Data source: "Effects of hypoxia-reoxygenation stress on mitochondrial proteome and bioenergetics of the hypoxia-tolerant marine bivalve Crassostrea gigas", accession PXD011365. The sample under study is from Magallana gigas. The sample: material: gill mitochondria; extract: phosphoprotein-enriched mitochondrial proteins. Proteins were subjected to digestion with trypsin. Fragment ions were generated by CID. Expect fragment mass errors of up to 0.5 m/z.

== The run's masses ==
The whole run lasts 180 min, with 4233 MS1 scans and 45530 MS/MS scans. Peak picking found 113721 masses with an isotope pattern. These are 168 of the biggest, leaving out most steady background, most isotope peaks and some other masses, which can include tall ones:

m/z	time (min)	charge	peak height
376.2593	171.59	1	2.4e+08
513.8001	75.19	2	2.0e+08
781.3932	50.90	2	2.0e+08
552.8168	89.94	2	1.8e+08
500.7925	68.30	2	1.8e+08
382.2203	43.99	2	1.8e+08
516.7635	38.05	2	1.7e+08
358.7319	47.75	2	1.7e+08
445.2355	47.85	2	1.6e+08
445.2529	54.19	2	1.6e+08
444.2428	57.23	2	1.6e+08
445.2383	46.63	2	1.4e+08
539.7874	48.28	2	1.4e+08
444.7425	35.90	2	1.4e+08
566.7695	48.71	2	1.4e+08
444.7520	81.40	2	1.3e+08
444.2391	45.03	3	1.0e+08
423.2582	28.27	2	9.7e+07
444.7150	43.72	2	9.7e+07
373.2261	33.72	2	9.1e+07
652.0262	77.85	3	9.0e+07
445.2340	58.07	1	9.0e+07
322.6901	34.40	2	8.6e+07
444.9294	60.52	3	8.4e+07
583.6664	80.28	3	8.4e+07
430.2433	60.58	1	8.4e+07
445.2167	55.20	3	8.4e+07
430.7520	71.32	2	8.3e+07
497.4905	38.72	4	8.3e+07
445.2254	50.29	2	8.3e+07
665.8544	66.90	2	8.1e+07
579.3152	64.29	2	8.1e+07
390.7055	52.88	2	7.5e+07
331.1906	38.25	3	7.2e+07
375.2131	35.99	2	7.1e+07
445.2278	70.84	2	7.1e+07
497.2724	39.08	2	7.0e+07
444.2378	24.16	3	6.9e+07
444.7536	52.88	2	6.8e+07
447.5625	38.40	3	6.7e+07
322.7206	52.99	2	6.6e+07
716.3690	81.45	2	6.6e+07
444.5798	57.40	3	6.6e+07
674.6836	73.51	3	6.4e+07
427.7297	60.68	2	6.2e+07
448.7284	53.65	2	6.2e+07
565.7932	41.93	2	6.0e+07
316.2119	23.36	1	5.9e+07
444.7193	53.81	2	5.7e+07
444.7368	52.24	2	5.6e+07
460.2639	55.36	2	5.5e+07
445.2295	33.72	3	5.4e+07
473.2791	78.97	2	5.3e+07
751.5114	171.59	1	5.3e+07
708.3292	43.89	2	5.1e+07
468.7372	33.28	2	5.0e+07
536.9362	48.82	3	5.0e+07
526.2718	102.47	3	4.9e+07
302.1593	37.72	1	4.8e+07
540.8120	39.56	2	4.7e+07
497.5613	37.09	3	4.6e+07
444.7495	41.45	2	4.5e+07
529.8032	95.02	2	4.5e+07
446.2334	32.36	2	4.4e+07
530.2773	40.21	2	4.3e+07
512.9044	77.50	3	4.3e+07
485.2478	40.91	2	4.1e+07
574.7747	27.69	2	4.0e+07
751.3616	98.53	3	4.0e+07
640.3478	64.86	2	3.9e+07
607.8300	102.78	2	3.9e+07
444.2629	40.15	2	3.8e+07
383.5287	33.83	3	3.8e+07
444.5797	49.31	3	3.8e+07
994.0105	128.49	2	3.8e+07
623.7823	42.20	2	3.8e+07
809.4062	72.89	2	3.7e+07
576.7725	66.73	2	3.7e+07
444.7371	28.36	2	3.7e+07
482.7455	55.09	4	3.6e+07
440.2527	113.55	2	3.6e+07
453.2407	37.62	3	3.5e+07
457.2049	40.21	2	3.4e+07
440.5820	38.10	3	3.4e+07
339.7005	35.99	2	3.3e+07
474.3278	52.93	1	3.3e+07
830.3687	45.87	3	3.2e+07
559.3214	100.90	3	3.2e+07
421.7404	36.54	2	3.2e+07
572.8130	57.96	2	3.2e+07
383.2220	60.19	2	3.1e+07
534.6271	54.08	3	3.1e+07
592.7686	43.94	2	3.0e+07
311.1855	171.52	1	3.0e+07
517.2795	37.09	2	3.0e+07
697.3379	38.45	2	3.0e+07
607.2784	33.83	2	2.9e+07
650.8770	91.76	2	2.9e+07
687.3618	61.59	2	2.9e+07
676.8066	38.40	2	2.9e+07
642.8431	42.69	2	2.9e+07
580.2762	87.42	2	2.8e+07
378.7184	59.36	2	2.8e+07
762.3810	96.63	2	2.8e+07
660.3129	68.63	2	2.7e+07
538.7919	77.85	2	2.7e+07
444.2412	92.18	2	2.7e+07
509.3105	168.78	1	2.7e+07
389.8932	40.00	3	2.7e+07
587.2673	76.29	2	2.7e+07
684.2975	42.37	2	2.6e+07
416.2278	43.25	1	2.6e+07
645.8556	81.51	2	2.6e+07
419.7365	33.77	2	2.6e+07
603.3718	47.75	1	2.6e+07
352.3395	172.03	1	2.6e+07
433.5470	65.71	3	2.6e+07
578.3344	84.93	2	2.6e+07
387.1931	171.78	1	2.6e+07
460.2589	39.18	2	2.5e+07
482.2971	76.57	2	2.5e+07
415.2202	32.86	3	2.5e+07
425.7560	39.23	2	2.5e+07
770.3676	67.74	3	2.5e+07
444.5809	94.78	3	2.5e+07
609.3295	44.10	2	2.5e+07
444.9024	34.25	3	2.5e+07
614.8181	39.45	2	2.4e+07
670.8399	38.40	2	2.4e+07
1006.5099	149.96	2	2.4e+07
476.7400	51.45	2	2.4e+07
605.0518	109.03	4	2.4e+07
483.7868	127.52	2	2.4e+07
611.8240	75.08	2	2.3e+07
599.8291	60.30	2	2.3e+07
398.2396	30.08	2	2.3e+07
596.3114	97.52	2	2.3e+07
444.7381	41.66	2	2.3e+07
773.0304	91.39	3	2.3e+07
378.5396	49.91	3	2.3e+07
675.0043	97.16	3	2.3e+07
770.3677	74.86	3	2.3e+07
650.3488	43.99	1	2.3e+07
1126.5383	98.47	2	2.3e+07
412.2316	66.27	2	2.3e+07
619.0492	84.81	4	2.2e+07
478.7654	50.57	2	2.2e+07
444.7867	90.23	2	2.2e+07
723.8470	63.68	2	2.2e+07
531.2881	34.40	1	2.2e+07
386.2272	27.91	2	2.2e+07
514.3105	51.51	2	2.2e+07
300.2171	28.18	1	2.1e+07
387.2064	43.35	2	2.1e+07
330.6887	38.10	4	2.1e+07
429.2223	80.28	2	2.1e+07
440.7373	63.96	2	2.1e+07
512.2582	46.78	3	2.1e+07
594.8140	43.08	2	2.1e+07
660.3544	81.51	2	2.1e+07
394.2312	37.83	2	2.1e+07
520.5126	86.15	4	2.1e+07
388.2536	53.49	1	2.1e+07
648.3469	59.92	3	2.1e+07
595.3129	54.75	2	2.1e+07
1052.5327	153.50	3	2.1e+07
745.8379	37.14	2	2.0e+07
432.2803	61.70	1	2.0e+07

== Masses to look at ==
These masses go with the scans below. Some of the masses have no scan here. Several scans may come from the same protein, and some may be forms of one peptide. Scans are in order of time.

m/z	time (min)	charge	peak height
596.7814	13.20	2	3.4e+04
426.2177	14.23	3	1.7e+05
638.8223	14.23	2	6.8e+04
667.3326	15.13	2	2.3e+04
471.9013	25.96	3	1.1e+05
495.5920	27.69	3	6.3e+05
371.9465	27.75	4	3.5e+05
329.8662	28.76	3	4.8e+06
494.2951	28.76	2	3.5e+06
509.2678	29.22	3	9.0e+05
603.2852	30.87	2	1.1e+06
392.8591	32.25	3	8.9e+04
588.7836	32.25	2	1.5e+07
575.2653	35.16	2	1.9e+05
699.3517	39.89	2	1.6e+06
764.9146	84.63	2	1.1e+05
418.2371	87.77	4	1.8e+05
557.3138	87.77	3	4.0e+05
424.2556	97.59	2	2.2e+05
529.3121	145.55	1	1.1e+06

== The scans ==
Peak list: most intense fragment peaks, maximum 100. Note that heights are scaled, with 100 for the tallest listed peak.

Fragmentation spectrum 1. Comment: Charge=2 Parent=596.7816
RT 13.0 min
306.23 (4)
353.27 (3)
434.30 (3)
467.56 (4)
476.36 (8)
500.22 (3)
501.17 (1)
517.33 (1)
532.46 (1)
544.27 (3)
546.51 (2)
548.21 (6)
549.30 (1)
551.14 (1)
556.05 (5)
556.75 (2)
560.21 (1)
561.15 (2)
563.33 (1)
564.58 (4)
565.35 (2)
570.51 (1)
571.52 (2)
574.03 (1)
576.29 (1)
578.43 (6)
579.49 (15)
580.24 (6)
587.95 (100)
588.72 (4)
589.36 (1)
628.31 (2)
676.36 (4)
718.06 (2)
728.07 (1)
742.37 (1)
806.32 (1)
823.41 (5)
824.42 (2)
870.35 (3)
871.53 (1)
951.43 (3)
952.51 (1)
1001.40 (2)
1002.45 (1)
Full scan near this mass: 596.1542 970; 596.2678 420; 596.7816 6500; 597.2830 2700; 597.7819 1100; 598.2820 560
Proposed sequence: QIQM(+15.99)QNQMR, probability 99%
From: Plasminogen receptor (KT) (A0A8W8L3S3, Magallana gigas)
Fragment annotation: 306.23 is y2 +MR; 434.30 is y3 +Q; 548.21 is y4 +N; 676.36 is y5 +Q; 823.41 is y6 +M(+15.99); 951.43 is y7 +Q; 476.36 is y7^2+; 353.27 is b3-NH3; 500.22 is b4-NH3; 870.35 is b7-NH3; 1001.40 is b8-NH3; 587.95 is precursor-H2O^2+; 501.17 is b4-NH3 iso1; 549.30 is y4 iso1; 824.42 is y6 iso1; 871.53 is b7-NH3 iso1; 952.51 is y7 iso1; 1002.45 is b8-NH3 iso1

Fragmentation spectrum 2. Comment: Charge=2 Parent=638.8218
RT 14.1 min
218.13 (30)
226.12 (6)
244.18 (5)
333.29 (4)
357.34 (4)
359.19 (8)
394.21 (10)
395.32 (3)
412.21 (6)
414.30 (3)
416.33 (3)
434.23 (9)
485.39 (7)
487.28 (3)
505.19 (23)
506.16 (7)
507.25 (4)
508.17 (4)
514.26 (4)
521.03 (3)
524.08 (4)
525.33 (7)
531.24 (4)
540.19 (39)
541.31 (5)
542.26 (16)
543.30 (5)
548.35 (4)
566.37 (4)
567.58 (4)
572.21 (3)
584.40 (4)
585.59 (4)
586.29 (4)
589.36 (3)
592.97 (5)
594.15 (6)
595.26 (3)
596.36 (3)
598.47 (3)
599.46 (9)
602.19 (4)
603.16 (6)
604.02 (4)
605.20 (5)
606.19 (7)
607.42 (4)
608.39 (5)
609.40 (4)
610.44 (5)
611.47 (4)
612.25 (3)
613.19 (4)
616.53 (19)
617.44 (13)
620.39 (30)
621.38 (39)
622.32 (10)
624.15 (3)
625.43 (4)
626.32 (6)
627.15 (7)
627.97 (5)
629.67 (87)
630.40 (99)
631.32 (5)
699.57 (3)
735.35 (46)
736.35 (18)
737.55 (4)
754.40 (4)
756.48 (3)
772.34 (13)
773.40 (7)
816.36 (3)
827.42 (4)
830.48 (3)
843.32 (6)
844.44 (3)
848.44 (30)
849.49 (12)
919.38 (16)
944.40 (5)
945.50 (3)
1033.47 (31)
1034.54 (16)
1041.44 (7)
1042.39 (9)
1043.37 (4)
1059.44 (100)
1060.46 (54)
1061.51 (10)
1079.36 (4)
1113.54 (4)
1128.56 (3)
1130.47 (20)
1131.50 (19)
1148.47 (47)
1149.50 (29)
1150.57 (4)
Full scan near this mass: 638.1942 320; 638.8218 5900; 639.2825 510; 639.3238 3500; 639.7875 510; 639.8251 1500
Proposed sequence: KDGQITEATDAK, probability 99%
From: ATP synthase subunit alpha (CGI_10024501, K1R6Z7, Magallana gigas)
Fragment annotation: 218.13 is y2 +AK; 434.23 is y4 +TD; 505.19 is y5 +A; 735.35 is y7 +TE; 848.44 is y8 +I; 1033.47 is y10 +GQ; 1148.47 is y11 +D; 244.18 is b2 +KD; 542.26 is b5 +GQI; 772.34 is b7 +TE; 843.32 is b8 +A; 944.40 is b9 +T; 1059.44 is b10 +D; 1130.47 is b11 +A; 487.28 is y5-H2O; 359.19 is y7-H2O^2+; 830.48 is y8-H2O; 226.12 is b2-H2O; 412.21 is b4-NH3; 626.32 is b6-NH3; 754.40 is b7-H2O; 1041.44 is b10-H2O; 1042.39 is b10-NH3; 1113.54 is b11-NH3; 514.26 is a5; 629.67 is precursor-H2O^2+; 506.16 is y5 iso1; 543.30 is b5 iso1; 736.35 is y7 iso1; 773.40 is b7 iso1; 844.44 is b8 iso1; 849.49 is y8 iso1; 945.50 is b9 iso1; 1034.54 is y10 iso1; 1043.37 is b10-NH3 iso1; 1060.46 is b10 iso1; 1149.50 is y11 iso1

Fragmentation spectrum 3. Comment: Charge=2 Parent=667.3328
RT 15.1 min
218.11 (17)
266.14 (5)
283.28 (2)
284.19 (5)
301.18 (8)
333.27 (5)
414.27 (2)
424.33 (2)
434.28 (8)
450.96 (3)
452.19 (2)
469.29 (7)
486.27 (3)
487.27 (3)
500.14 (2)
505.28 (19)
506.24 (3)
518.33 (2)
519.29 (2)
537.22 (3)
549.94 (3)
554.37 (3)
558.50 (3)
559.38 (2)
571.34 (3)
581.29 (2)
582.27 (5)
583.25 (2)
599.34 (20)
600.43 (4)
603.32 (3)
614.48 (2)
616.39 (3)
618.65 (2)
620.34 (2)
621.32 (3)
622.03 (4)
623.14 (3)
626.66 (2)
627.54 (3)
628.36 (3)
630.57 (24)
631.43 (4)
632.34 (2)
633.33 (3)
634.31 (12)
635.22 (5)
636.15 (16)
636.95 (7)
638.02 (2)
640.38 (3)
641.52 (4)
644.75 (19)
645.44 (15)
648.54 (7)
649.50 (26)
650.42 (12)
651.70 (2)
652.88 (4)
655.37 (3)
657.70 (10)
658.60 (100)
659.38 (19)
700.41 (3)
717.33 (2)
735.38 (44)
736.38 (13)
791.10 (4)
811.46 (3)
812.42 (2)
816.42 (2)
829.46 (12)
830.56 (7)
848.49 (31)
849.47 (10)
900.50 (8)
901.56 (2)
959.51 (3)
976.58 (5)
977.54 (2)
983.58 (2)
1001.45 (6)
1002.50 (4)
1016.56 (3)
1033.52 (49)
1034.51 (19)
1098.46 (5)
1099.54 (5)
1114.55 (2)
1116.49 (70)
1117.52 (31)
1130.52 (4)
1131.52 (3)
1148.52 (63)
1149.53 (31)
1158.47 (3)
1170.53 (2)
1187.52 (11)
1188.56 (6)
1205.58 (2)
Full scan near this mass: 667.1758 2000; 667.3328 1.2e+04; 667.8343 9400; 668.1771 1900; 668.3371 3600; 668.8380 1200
Relative to scan 2, the neutral mass is about 57.02 Da heavier. The peaks in common include that scan's y2, y4, y5, y7, y8, y10 and y11. Moved by the same mass: that scan's b2 to 301.18, b5 to 599.34, b7 to 829.46, b8 to 900.50, b9 to 1001.45.
Proposed sequence: (+57.02)-KDGQITEATDAK, probability 75%
From: ATP synthase subunit alpha (CGI_10024501, K1R6Z7, Magallana gigas), if the peptide is right
Fragment annotation: 218.11 is y2 +AK; 333.27 is y3 +D; 434.28 is y4 +T; 505.28 is y5 +A; 634.31 is y6 +E; 735.38 is y7 +T; 848.49 is y8 +I; 976.58 is y9 +Q; 1033.52 is y10 +G; 1148.52 is y11 +D; 301.18 is b2 +(+57.02)-KD; 486.27 is b4 +GQ; 599.34 is b5 +I; 700.41 is b6 +T; 829.46 is b7 +E; 900.50 is b8 +A; 1001.45 is b9 +T; 1116.49 is b10 +D; 1187.52 is b11 +A; 487.27 is y5-H2O; 616.39 is y6-H2O; 717.33 is y7-H2O; 959.51 is y9-NH3; 1016.56 is y10-NH3; 1130.52 is y11-H2O; 284.19 is b2-NH3; 469.29 is b4-NH3; 581.29 is b5-H2O; 582.27 is b5-NH3; 811.46 is b7-H2O; 983.58 is b9-H2O; 1098.46 is b10-H2O; 1170.53 is b11-NH3; 571.34 is a5; 658.60 is precursor-H2O^2+; 506.24 is y5 iso1; 583.25 is b5-NH3 iso1; 600.43 is b5 iso1; 635.22 is y6 iso1; 736.38 is y7 iso1; 830.56 is b7 iso1; 849.47 is y8 iso1; 901.56 is b8 iso1; 977.54 is y9 iso1; 1002.50 is b9 iso1; 1034.51 is y10 iso1; 1117.52 is b10 iso1; 1149.53 is y11 iso1; 1188.56 is b11 iso1

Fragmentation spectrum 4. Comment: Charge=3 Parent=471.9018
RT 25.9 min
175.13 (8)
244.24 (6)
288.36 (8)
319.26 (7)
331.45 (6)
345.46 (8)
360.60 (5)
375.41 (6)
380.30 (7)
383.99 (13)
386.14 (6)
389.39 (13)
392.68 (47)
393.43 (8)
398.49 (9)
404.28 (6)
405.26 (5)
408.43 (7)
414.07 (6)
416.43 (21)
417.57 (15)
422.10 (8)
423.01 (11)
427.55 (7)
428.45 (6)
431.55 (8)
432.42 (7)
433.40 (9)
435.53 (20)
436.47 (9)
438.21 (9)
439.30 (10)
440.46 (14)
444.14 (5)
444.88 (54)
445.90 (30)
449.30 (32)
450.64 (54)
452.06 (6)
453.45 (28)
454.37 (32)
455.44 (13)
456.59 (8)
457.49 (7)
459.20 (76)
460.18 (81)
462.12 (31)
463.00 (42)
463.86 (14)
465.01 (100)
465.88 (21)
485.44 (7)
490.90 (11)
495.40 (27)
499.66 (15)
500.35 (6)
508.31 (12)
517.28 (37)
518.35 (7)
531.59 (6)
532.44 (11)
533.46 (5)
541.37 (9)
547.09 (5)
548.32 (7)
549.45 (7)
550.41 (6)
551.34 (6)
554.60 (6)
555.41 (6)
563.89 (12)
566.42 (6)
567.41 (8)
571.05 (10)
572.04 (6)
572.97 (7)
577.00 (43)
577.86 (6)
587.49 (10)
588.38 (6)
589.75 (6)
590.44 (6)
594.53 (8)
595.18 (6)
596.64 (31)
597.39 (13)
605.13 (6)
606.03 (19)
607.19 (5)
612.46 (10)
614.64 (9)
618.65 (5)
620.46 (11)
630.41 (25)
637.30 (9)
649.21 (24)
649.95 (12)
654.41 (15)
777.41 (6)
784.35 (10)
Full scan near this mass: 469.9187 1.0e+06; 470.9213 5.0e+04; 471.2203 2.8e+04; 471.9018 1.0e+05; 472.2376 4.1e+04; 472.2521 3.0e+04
Proposed sequence: (+57.02)-GHQQEM(+15.99)LTQIR, probability 80%
From: ATP synthase subunit alpha (CGI_10024501, K1R6Z7, Magallana gigas), if the peptide is right
Fragment annotation: 175.13 is y1 +R; 288.36 is y2 +I; 416.43 is y3 +Q; 517.28 is y4 +T; 630.41 is y5 +L; 777.41 is y6 +M(+15.99); 389.39 is y6^2+; 508.31 is b4; 637.30 is b5 +E; 784.35 is b6 +M(+15.99); 392.68 is b6^2+; 449.30 is b7^2+ +L; 499.66 is b8^2+ +T; 563.89 is b9^2+ +Q; 620.46 is b10^2+ +I; 518.35 is y4 iso1

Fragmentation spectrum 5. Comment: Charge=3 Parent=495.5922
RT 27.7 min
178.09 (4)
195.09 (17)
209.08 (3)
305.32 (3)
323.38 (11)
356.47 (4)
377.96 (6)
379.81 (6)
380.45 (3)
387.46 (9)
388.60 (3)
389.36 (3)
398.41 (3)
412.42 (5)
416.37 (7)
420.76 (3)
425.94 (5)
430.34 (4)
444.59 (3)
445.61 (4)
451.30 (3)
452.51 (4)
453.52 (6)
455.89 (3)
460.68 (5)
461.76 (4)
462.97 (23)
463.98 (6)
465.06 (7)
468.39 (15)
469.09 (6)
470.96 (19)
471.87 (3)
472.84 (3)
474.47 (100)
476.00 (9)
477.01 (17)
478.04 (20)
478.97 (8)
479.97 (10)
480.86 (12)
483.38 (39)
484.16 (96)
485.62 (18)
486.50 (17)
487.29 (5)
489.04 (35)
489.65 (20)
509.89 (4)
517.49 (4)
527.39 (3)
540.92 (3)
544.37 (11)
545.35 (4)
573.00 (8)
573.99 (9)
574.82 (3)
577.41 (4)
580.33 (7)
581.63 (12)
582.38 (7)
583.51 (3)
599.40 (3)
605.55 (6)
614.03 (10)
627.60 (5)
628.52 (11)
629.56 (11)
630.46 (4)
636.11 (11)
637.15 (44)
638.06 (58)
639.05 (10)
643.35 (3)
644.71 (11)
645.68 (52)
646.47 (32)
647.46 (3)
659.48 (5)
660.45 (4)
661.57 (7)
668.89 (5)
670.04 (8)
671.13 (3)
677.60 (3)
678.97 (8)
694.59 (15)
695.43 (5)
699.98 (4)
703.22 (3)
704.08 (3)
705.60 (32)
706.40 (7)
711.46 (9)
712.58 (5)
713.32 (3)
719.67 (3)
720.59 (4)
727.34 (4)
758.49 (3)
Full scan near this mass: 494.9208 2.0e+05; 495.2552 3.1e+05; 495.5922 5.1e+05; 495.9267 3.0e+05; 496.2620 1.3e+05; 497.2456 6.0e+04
Proposed sequence: GHQQEM(+15.99)LTQIRK, probability 99%
From: ATP synthase subunit alpha (CGI_10024501, K1R6Z7, Magallana gigas)
Fragment annotation: 416.37 is y3 +IRK; 544.37 is y4 +Q; 645.68 is y5 +T; 758.49 is y6 +L; 477.01 is y11^3+; 195.09 is b2 +GH; 451.30 is b4 +QQ; 580.33 is b5 +E; 727.34 is b6 +M(+15.99); 628.52 is y5-NH3; 323.38 is b3 or y5^2+; 545.35 is y4 iso1

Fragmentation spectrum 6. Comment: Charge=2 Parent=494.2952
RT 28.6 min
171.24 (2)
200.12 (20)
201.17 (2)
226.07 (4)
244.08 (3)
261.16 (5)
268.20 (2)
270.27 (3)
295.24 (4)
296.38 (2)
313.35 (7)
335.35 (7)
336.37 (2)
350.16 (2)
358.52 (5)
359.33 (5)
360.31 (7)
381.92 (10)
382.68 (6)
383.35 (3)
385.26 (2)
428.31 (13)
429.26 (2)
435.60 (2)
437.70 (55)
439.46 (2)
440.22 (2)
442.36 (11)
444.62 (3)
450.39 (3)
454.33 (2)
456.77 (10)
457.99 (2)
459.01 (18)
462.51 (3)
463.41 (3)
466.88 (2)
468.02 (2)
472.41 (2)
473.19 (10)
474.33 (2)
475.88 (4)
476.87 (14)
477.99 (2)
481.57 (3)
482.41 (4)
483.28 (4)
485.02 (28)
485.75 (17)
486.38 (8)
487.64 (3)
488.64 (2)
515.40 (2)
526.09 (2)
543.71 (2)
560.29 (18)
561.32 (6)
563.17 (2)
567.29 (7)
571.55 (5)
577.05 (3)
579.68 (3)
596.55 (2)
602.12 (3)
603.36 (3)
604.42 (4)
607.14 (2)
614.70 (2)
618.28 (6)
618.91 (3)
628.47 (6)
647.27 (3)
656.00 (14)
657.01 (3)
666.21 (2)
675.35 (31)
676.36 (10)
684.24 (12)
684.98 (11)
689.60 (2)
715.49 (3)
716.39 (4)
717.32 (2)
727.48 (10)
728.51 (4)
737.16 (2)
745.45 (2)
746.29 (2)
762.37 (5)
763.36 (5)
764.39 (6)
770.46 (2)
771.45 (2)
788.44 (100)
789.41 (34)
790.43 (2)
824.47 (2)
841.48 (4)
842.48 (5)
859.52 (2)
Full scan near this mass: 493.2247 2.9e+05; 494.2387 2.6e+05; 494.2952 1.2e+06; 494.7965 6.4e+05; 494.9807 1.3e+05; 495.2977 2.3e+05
Proposed sequence: AKLDSIVNK, probability 99%
From: Plasminogen receptor (KT) (A0A8W8L3S3, Magallana gigas)
Fragment annotation: 261.16 is y2 +NK; 360.31 is y3 +V; 473.19 is y4 +I; 560.29 is y5 +S; 675.35 is y6 +D; 788.44 is y7 +L; 459.01 is y8^2+ +K; 200.12 is b2 +AK; 313.35 is b3 +L; 428.31 is b4 +D; 628.47 is b6 +SI; 727.48 is b7 +V; 841.48 is b8 +N; 295.24 is b3-H2O; 429.26 is b4 iso1; 474.33 is y4 iso1; 561.32 is y5 iso1; 676.36 is y6 iso1; 728.51 is b7 iso1; 789.41 is y7 iso1

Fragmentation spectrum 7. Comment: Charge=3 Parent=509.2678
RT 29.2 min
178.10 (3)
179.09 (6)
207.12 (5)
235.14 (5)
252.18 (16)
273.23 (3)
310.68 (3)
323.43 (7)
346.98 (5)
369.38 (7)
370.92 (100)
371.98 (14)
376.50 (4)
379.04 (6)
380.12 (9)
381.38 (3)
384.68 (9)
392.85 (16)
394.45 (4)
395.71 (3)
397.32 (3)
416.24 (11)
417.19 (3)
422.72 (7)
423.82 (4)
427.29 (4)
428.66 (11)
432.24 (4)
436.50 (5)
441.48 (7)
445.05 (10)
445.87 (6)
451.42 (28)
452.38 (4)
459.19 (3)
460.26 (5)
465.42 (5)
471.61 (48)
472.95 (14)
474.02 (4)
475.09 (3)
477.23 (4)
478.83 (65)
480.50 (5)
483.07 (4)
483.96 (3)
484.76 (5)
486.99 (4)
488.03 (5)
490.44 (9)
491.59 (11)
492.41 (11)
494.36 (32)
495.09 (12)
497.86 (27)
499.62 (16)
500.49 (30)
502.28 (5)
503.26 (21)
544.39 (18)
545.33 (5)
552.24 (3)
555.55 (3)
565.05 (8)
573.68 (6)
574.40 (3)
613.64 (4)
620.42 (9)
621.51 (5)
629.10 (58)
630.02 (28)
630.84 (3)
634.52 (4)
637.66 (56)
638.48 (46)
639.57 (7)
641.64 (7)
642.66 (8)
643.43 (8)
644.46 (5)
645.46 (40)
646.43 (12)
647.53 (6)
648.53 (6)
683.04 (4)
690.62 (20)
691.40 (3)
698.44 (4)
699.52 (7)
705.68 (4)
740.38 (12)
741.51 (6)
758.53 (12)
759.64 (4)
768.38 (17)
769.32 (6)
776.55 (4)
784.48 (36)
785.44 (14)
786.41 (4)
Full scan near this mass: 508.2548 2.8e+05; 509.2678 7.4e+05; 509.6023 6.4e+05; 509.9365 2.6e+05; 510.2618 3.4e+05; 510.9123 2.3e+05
Relative to scan 5, the neutral mass is about 41.03 Da heavier. Shared peaks include scan 5's y3, y4, y5 and y6. Moved by the same mass: that scan's b6 to 768.38.
Proposed sequence: (+57.02)-GHQQEMLTQIRK, probability 70%
From: ATP synthase subunit alpha (CGI_10024501, K1R6Z7, Magallana gigas), if the peptide is right
Fragment annotation: 416.24 is y3 +IRK; 544.39 is y4 +Q; 645.46 is y5 +T; 758.53 is y6 +L; 637.66 is y10^2+; 471.61 is y11^3+ +H; 252.18 is b2 +(+57.02)-GH; 768.38 is b6; 384.68 is b6^2+; 690.62 is b11^2+; 380.12 is y6^2+ or b3; 417.19 is y3 iso1; 545.33 is y4 iso1; 646.43 is y5 iso1; 759.64 is y6 iso1; 769.32 is b6 iso1

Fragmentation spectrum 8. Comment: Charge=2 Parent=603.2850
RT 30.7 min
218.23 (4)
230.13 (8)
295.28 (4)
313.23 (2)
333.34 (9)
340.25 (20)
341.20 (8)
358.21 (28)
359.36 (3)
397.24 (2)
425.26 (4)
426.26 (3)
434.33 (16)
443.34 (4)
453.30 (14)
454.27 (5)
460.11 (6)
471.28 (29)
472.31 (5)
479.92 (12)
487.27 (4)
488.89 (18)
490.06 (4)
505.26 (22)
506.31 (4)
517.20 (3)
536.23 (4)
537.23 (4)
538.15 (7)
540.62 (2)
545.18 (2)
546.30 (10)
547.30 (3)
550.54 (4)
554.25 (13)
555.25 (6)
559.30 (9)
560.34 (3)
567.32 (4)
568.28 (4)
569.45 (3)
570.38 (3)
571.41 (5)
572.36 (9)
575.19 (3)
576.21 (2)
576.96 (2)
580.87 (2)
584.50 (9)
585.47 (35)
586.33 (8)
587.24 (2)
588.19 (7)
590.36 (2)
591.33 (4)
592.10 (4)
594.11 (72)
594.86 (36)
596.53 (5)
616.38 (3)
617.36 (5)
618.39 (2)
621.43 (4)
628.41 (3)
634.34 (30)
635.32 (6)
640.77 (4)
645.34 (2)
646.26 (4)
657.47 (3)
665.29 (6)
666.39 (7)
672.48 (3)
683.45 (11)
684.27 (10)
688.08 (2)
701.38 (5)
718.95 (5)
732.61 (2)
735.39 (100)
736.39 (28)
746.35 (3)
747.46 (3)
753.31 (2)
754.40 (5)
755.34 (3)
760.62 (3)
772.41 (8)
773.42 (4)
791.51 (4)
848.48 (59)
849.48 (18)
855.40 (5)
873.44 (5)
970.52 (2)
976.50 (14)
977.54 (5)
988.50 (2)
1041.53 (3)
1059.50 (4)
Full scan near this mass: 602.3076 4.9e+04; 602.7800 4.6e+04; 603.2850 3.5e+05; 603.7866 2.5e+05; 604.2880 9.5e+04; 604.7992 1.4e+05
Against scan 2, this peptide measures about 71.07 Da lighter. Shared peaks include that scan's y2, y4, y5, y7 and y8. Moved by the same mass: scan 2's b5 to 471.28 (b4 here), b7 to 701.38 (b6 here), b8 to 772.41 (b7 here), b9 to 873.44 (b8 here), b10 to 988.50 (b9 here).
Proposed sequence: (+57.02)-DGQITEATDAK, probability 80%
From: ATP synthase subunit alpha (CGI_10024501, K1R6Z7, Magallana gigas), if the peptide is right
Fragment annotation: 218.23 is y2 +AK; 333.34 is y3 +D; 434.33 is y4 +T; 505.26 is y5 +A; 634.34 is y6 +E; 735.39 is y7 +T; 848.48 is y8 +I; 976.50 is y9 +Q; 488.89 is y9^2+; 230.13 is b2 +(+57.02)-DG; 358.21 is b3 +Q; 471.28 is b4 +I; 572.36 is b5 +T; 701.38 is b6 +E; 772.41 is b7 +A; 873.44 is b8 +T; 988.50 is b9 +D; 1059.50 is b10 +A; 487.27 is y5-H2O; 616.38 is y6-H2O; 617.36 is y6-NH3; 479.92 is y9-H2O^2+; 340.25 is b3-H2O; 453.30 is b4-H2O; 554.25 is b5-H2O; 754.40 is b7-H2O; 855.40 is b8-H2O; 970.52 is b9-H2O; 1041.53 is b10-H2O; 443.34 is a4; 594.11 is precursor-H2O^2+; 359.36 is b3 iso1; 472.31 is b4 iso1; 506.31 is y5 iso1; 618.39 is y6-NH3 iso1; 635.32 is y6 iso1; 736.39 is y7 iso1; 773.42 is b7 iso1; 849.48 is y8 iso1; 977.54 is y9 iso1

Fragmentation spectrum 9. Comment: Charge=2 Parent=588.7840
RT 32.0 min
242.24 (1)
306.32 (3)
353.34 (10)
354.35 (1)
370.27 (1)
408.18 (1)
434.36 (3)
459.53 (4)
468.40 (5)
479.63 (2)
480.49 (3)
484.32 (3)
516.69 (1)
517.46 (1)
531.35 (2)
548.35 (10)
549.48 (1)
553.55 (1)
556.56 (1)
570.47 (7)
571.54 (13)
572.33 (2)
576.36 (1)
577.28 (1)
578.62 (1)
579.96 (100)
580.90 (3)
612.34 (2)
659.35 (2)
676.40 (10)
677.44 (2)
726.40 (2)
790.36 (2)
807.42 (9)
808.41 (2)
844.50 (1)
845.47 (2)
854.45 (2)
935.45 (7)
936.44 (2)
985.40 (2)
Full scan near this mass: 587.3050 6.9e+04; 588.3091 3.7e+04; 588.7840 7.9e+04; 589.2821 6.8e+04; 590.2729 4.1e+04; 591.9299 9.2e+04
Relative to scan 1, this peptide measures about 16.00 Da lighter. The peaks in common include that scan's y2, y3, y4 and y5. Shifted by that mass, divided by the ion's charge: scan 1's y6 to 807.42, y7 to 935.45, y7^2+ to 468.40.
Proposed sequence: QIQMQNQMR, probability 99%
From: Plasminogen receptor (KT) (A0A8W8L3S3, Magallana gigas)
Fragment annotation: 306.32 is y2 +MR; 434.36 is y3 +Q; 548.35 is y4 +N; 676.40 is y5 +Q; 807.42 is y6 +M; 935.45 is y7 +Q; 468.40 is y7^2+; 790.36 is y6-NH3; 353.34 is b3-NH3; 484.32 is b4-NH3; 612.34 is b5-NH3; 854.45 is b7-NH3; 985.40 is b8-NH3; 579.96 is precursor-H2O^2+; 354.35 is b3-NH3 iso1; 549.48 is y4 iso1; 677.44 is y5 iso1; 808.41 is y6 iso1; 936.44 is y7 iso1

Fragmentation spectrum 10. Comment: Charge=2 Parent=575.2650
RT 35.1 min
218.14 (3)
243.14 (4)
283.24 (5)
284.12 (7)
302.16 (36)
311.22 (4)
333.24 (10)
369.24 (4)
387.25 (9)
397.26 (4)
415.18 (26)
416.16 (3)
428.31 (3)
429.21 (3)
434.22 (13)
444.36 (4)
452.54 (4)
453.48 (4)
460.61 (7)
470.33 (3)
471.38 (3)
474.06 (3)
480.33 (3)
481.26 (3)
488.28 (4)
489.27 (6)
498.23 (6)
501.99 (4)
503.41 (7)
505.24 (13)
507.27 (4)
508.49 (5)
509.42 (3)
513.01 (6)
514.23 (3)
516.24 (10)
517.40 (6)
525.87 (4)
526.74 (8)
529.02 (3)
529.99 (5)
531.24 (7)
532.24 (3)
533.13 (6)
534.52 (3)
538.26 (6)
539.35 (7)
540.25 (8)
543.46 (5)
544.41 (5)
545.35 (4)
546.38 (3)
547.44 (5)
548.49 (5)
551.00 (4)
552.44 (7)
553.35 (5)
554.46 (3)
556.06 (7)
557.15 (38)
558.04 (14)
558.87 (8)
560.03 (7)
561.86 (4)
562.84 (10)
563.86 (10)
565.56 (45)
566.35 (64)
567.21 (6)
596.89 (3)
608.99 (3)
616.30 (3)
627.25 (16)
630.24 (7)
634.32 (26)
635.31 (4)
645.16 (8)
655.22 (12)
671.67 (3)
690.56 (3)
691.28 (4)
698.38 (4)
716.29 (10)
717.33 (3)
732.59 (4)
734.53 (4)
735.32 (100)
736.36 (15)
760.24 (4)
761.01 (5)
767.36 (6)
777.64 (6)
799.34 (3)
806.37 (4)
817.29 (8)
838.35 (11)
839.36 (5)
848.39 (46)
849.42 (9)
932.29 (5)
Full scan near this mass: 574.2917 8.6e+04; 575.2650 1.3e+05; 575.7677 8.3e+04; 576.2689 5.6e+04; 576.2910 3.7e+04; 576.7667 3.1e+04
Against scan 2, the neutral mass is about 127.11 Da lighter. The peaks in common include that scan's y2, y4, y5, y7 and y8. Moved by the same mass: that scan's b5 to 415.18 (b4 here), b8 to 716.29 (b7 here), b9 to 817.29 (b8 here), b10 to 932.29 (b9 here).
Proposed sequence: DGQ(+0.98)ITEATDAK, probability 98%
From: ATP synthase subunit alpha (CGI_10024501, K1R6Z7, Magallana gigas)
Fragment annotation: 218.14 is y2 +AK; 333.24 is y3 +D; 434.22 is y4 +T; 505.24 is y5 +A; 634.32 is y6 +E; 735.32 is y7 +T; 848.39 is y8 +I; 302.16 is b3 +DGQ(+0.98); 415.18 is b4 +I; 516.24 is b5 +T; 716.29 is b7 +EA; 817.29 is b8 +T; 932.29 is b9 +D; 616.30 is y6-H2O; 284.12 is b3-H2O; 397.26 is b4-H2O; 498.23 is b5-H2O; 627.25 is b6-H2O; 698.38 is b7-H2O; 799.34 is b8-H2O; 387.25 is a4; 566.35 is precursor-H2O^2+; 635.31 is y6 iso1; 736.36 is y7 iso1; 849.42 is y8 iso1

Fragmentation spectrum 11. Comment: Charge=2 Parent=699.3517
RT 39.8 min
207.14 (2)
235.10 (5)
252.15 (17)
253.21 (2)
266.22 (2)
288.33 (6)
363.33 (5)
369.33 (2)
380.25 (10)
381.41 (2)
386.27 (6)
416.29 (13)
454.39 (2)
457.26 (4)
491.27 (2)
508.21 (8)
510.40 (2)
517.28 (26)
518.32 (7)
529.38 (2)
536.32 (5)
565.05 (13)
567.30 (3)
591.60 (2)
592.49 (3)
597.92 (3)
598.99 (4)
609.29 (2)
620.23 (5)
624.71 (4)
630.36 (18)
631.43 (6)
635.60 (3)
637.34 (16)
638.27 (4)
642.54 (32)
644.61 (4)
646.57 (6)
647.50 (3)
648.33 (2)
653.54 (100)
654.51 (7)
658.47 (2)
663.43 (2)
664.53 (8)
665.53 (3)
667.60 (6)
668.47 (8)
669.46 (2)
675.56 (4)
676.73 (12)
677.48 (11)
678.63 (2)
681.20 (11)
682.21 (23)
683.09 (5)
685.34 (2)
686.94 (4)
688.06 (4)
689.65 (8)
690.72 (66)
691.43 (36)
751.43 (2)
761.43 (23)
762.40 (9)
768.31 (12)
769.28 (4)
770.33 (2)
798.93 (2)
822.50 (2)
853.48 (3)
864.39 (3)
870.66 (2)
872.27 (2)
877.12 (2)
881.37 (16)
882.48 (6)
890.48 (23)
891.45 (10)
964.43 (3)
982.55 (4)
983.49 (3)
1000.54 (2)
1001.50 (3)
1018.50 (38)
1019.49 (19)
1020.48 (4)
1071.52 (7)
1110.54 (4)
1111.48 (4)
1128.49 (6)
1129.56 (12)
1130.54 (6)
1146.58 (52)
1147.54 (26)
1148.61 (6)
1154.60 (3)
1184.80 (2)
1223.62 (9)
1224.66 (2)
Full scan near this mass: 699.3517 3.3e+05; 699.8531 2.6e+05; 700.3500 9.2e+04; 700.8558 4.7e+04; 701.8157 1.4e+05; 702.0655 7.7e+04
Proposed sequence: (+57.02)-GHQQEMLTQIR, probability 80%
From: ATP synthase subunit alpha (CGI_10024501, K1R6Z7, Magallana gigas), if the peptide is right
Fragment annotation: 288.33 is y2 +IR; 416.29 is y3 +Q; 517.28 is y4 +T; 630.36 is y5 +L; 761.43 is y6 +M; 890.48 is y7 +E; 1018.50 is y8 +Q; 1146.58 is y9 +Q; 642.54 is y10^2+ +H; 252.15 is b2 +(+57.02)-GH; 380.25 is b3 +Q; 508.21 is b4 +Q; 637.34 is b5 +E; 768.31 is b6 +M; 881.37 is b7 +L; 982.55 is b8 +T; 1110.54 is b9 +Q; 1223.62 is b10 +I; 1000.54 is y8-H2O; 1001.50 is y8-NH3; 1128.49 is y9-H2O; 1129.56 is y9-NH3; 491.27 is b4-NH3; 620.23 is b5-NH3; 864.39 is b7-NH3; 964.43 is b8-H2O; 609.29 is a5; 690.72 is precursor-H2O^2+; 381.41 is b3 iso1; 518.32 is y4 iso1; 631.43 is y5 iso1; 638.27 is b5 iso1; 762.40 is y6 iso1; 769.28 is b6 iso1; 882.48 is b7 iso1; 891.45 is y7 iso1; 983.49 is b8 iso1; 1019.49 is y8 iso1; 1130.54 is y9-NH3 iso1; 1147.54 is y9 iso1; 1224.66 is b10 iso1

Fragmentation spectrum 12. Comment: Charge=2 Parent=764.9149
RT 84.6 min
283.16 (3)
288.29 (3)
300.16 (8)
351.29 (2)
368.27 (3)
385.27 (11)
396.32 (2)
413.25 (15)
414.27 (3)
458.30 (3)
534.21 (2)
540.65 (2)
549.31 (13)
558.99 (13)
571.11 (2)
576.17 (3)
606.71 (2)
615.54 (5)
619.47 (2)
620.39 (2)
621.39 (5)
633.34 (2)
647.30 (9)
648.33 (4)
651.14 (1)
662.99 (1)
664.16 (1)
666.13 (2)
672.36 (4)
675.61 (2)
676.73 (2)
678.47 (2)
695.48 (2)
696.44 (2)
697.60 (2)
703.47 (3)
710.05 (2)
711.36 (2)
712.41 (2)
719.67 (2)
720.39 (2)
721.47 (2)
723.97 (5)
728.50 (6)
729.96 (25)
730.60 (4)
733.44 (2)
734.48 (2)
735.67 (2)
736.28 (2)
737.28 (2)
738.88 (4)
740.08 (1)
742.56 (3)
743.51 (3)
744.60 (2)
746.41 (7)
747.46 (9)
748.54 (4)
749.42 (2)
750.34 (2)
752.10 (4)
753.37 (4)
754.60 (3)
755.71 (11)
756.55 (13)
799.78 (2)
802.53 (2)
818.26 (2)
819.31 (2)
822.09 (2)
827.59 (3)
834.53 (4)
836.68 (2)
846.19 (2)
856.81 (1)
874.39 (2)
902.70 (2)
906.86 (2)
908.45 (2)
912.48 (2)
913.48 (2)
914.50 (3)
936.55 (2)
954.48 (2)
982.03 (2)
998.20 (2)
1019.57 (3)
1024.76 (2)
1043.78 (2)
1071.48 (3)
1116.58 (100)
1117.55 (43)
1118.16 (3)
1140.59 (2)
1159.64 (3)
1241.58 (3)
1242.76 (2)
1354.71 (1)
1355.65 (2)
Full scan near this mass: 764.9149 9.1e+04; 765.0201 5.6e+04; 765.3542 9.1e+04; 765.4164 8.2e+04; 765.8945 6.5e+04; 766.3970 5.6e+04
Proposed sequence: GQNIPGQNVYGILR, probability 99%
From: GPI-anchor transamidase component GPAA1 (CGI_10007735, K1P7R7, Magallana gigas)
Fragment annotation: 288.29 is y2 +LR; 458.30 is y4 +GI; 621.39 is y5 +Y; 720.39 is y6 +V; 834.53 is y7 +N; 1019.57 is y9 +GQ; 1116.58 is y10 +P; 558.99 is y10^2+; 615.54 is y11^2+ +I; 672.36 is y12^2+ +N; 300.16 is b3 +GQN; 413.25 is b4 +I; 908.45 is b9; 1071.48 is b10 +Y; 1241.58 is b12 +GI; 703.47 is y6-NH3; 283.16 is b3-NH3; 396.32 is b4-NH3; 549.31 is b6-H2O; 385.27 is a4; 755.71 is precursor-H2O^2+; 414.27 is b4 iso1; 1117.55 is y10 iso1; 1242.76 is b12 iso1

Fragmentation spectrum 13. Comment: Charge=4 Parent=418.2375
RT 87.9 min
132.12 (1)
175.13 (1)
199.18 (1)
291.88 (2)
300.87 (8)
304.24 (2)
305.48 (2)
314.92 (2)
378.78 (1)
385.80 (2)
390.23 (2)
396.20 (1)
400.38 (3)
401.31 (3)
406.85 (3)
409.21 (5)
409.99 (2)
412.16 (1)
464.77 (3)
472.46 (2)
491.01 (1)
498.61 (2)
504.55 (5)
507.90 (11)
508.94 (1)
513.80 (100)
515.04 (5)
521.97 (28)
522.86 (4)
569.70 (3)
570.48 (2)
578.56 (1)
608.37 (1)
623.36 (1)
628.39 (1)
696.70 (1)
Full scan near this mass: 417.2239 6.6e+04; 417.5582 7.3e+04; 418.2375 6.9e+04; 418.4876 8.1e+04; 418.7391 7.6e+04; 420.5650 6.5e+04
Proposed sequence: AKLDSIVNKGHDIFL, probability 98%
From: Plasminogen receptor (KT) (A0A8W8L3S3, Magallana gigas)
Fragment annotation: 472.46 is y8^2+; 521.97 is y9^2+ +V; 314.92 is b6^2+; 507.90 is b14-H2O^3+; 513.80 is b10^2+ or b14^3+

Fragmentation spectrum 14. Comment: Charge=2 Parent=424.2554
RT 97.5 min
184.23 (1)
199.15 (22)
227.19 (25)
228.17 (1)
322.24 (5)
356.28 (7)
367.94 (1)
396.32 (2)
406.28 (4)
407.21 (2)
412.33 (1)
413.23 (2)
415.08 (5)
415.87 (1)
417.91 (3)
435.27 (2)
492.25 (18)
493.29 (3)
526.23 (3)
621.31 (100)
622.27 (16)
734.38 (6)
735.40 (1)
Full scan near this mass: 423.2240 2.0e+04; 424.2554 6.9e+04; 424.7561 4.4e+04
Proposed sequence: ILEGIFR, probability 99%
From: GPI-anchor transamidase component GPAA1 (CGI_10007735, K1P7R7, Magallana gigas)
Fragment annotation: 322.24 is y2 +FR; 435.27 is y3 +I; 492.25 is y4 +G; 621.31 is y5 +E; 734.38 is y6 +L; 227.19 is b2 +IL; 356.28 is b3 +E; 413.23 is b4 +G; 526.23 is b5 +I; 199.15 is a2; 493.29 is y4 iso1; 622.27 is y5 iso1; 735.40 is y6 iso1

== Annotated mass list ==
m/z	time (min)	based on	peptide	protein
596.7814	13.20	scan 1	QIQM(+15.99)QNQMR	Plasminogen receptor (KT) (A0A8W8L3S3)
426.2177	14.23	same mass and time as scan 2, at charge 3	KDGQITEATDAK	ATP synthase subunit alpha (K1R6Z7)
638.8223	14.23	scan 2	KDGQITEATDAK	ATP synthase subunit alpha (K1R6Z7)
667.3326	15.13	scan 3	(+57.02)-KDGQITEATDAK (uncertain)	ATP synthase subunit alpha (K1R6Z7), if the peptide is right
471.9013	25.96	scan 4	(+57.02)-GHQQEM(+15.99)LTQIR (uncertain)	ATP synthase subunit alpha (K1R6Z7), if the peptide is right
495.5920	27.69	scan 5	GHQQEM(+15.99)LTQIRK	ATP synthase subunit alpha (K1R6Z7)
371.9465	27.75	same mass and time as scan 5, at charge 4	GHQQEM(+15.99)LTQIRK	ATP synthase subunit alpha (K1R6Z7)
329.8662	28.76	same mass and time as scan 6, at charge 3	AKLDSIVNK	Plasminogen receptor (KT) (A0A8W8L3S3)
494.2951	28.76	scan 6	AKLDSIVNK	Plasminogen receptor (KT) (A0A8W8L3S3)
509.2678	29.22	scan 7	(+57.02)-GHQQEMLTQIRK (uncertain)	ATP synthase subunit alpha (K1R6Z7), if the peptide is right
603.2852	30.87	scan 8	(+57.02)-DGQITEATDAK (uncertain)	ATP synthase subunit alpha (K1R6Z7), if the peptide is right
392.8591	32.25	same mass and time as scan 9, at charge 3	QIQMQNQMR	Plasminogen receptor (KT) (A0A8W8L3S3)
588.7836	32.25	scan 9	QIQMQNQMR	Plasminogen receptor (KT) (A0A8W8L3S3)
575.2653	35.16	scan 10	DGQ(+0.98)ITEATDAK	ATP synthase subunit alpha (K1R6Z7)
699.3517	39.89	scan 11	(+57.02)-GHQQEMLTQIR (uncertain)	ATP synthase subunit alpha (K1R6Z7), if the peptide is right
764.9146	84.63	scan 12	GQNIPGQNVYGILR	GPI-anchor transamidase component GPAA1 (K1P7R7)
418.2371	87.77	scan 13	AKLDSIVNKGHDIFL	Plasminogen receptor (KT) (A0A8W8L3S3)
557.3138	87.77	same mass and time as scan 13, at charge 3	AKLDSIVNKGHDIFL	Plasminogen receptor (KT) (A0A8W8L3S3)
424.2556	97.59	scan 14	ILEGIFR	GPI-anchor transamidase component GPAA1 (K1P7R7)
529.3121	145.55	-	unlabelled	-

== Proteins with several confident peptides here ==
- Scans 1, 6, 9 and 13: 3 peptides of Plasminogen receptor (KT) (A0A8W8L3S3, Magallana gigas). These scans cover residues 82-90 and 193-207 of its 207 residues.
- Scans 2, 5 and 10: 3 peptides of ATP synthase subunit alpha (CGI_10024501, K1R6Z7, Magallana gigas). These scans cover residues 518-540 of its 553 residues. Scans 3, 4, 7, 8 and 11 may belong here too.
- Scans 12 and 14: 2 peptides of GPI-anchor transamidase component GPAA1 (CGI_10007735, K1P7R7, Magallana gigas). These scans cover residues 120-133 and 342-348 of its 665 residues.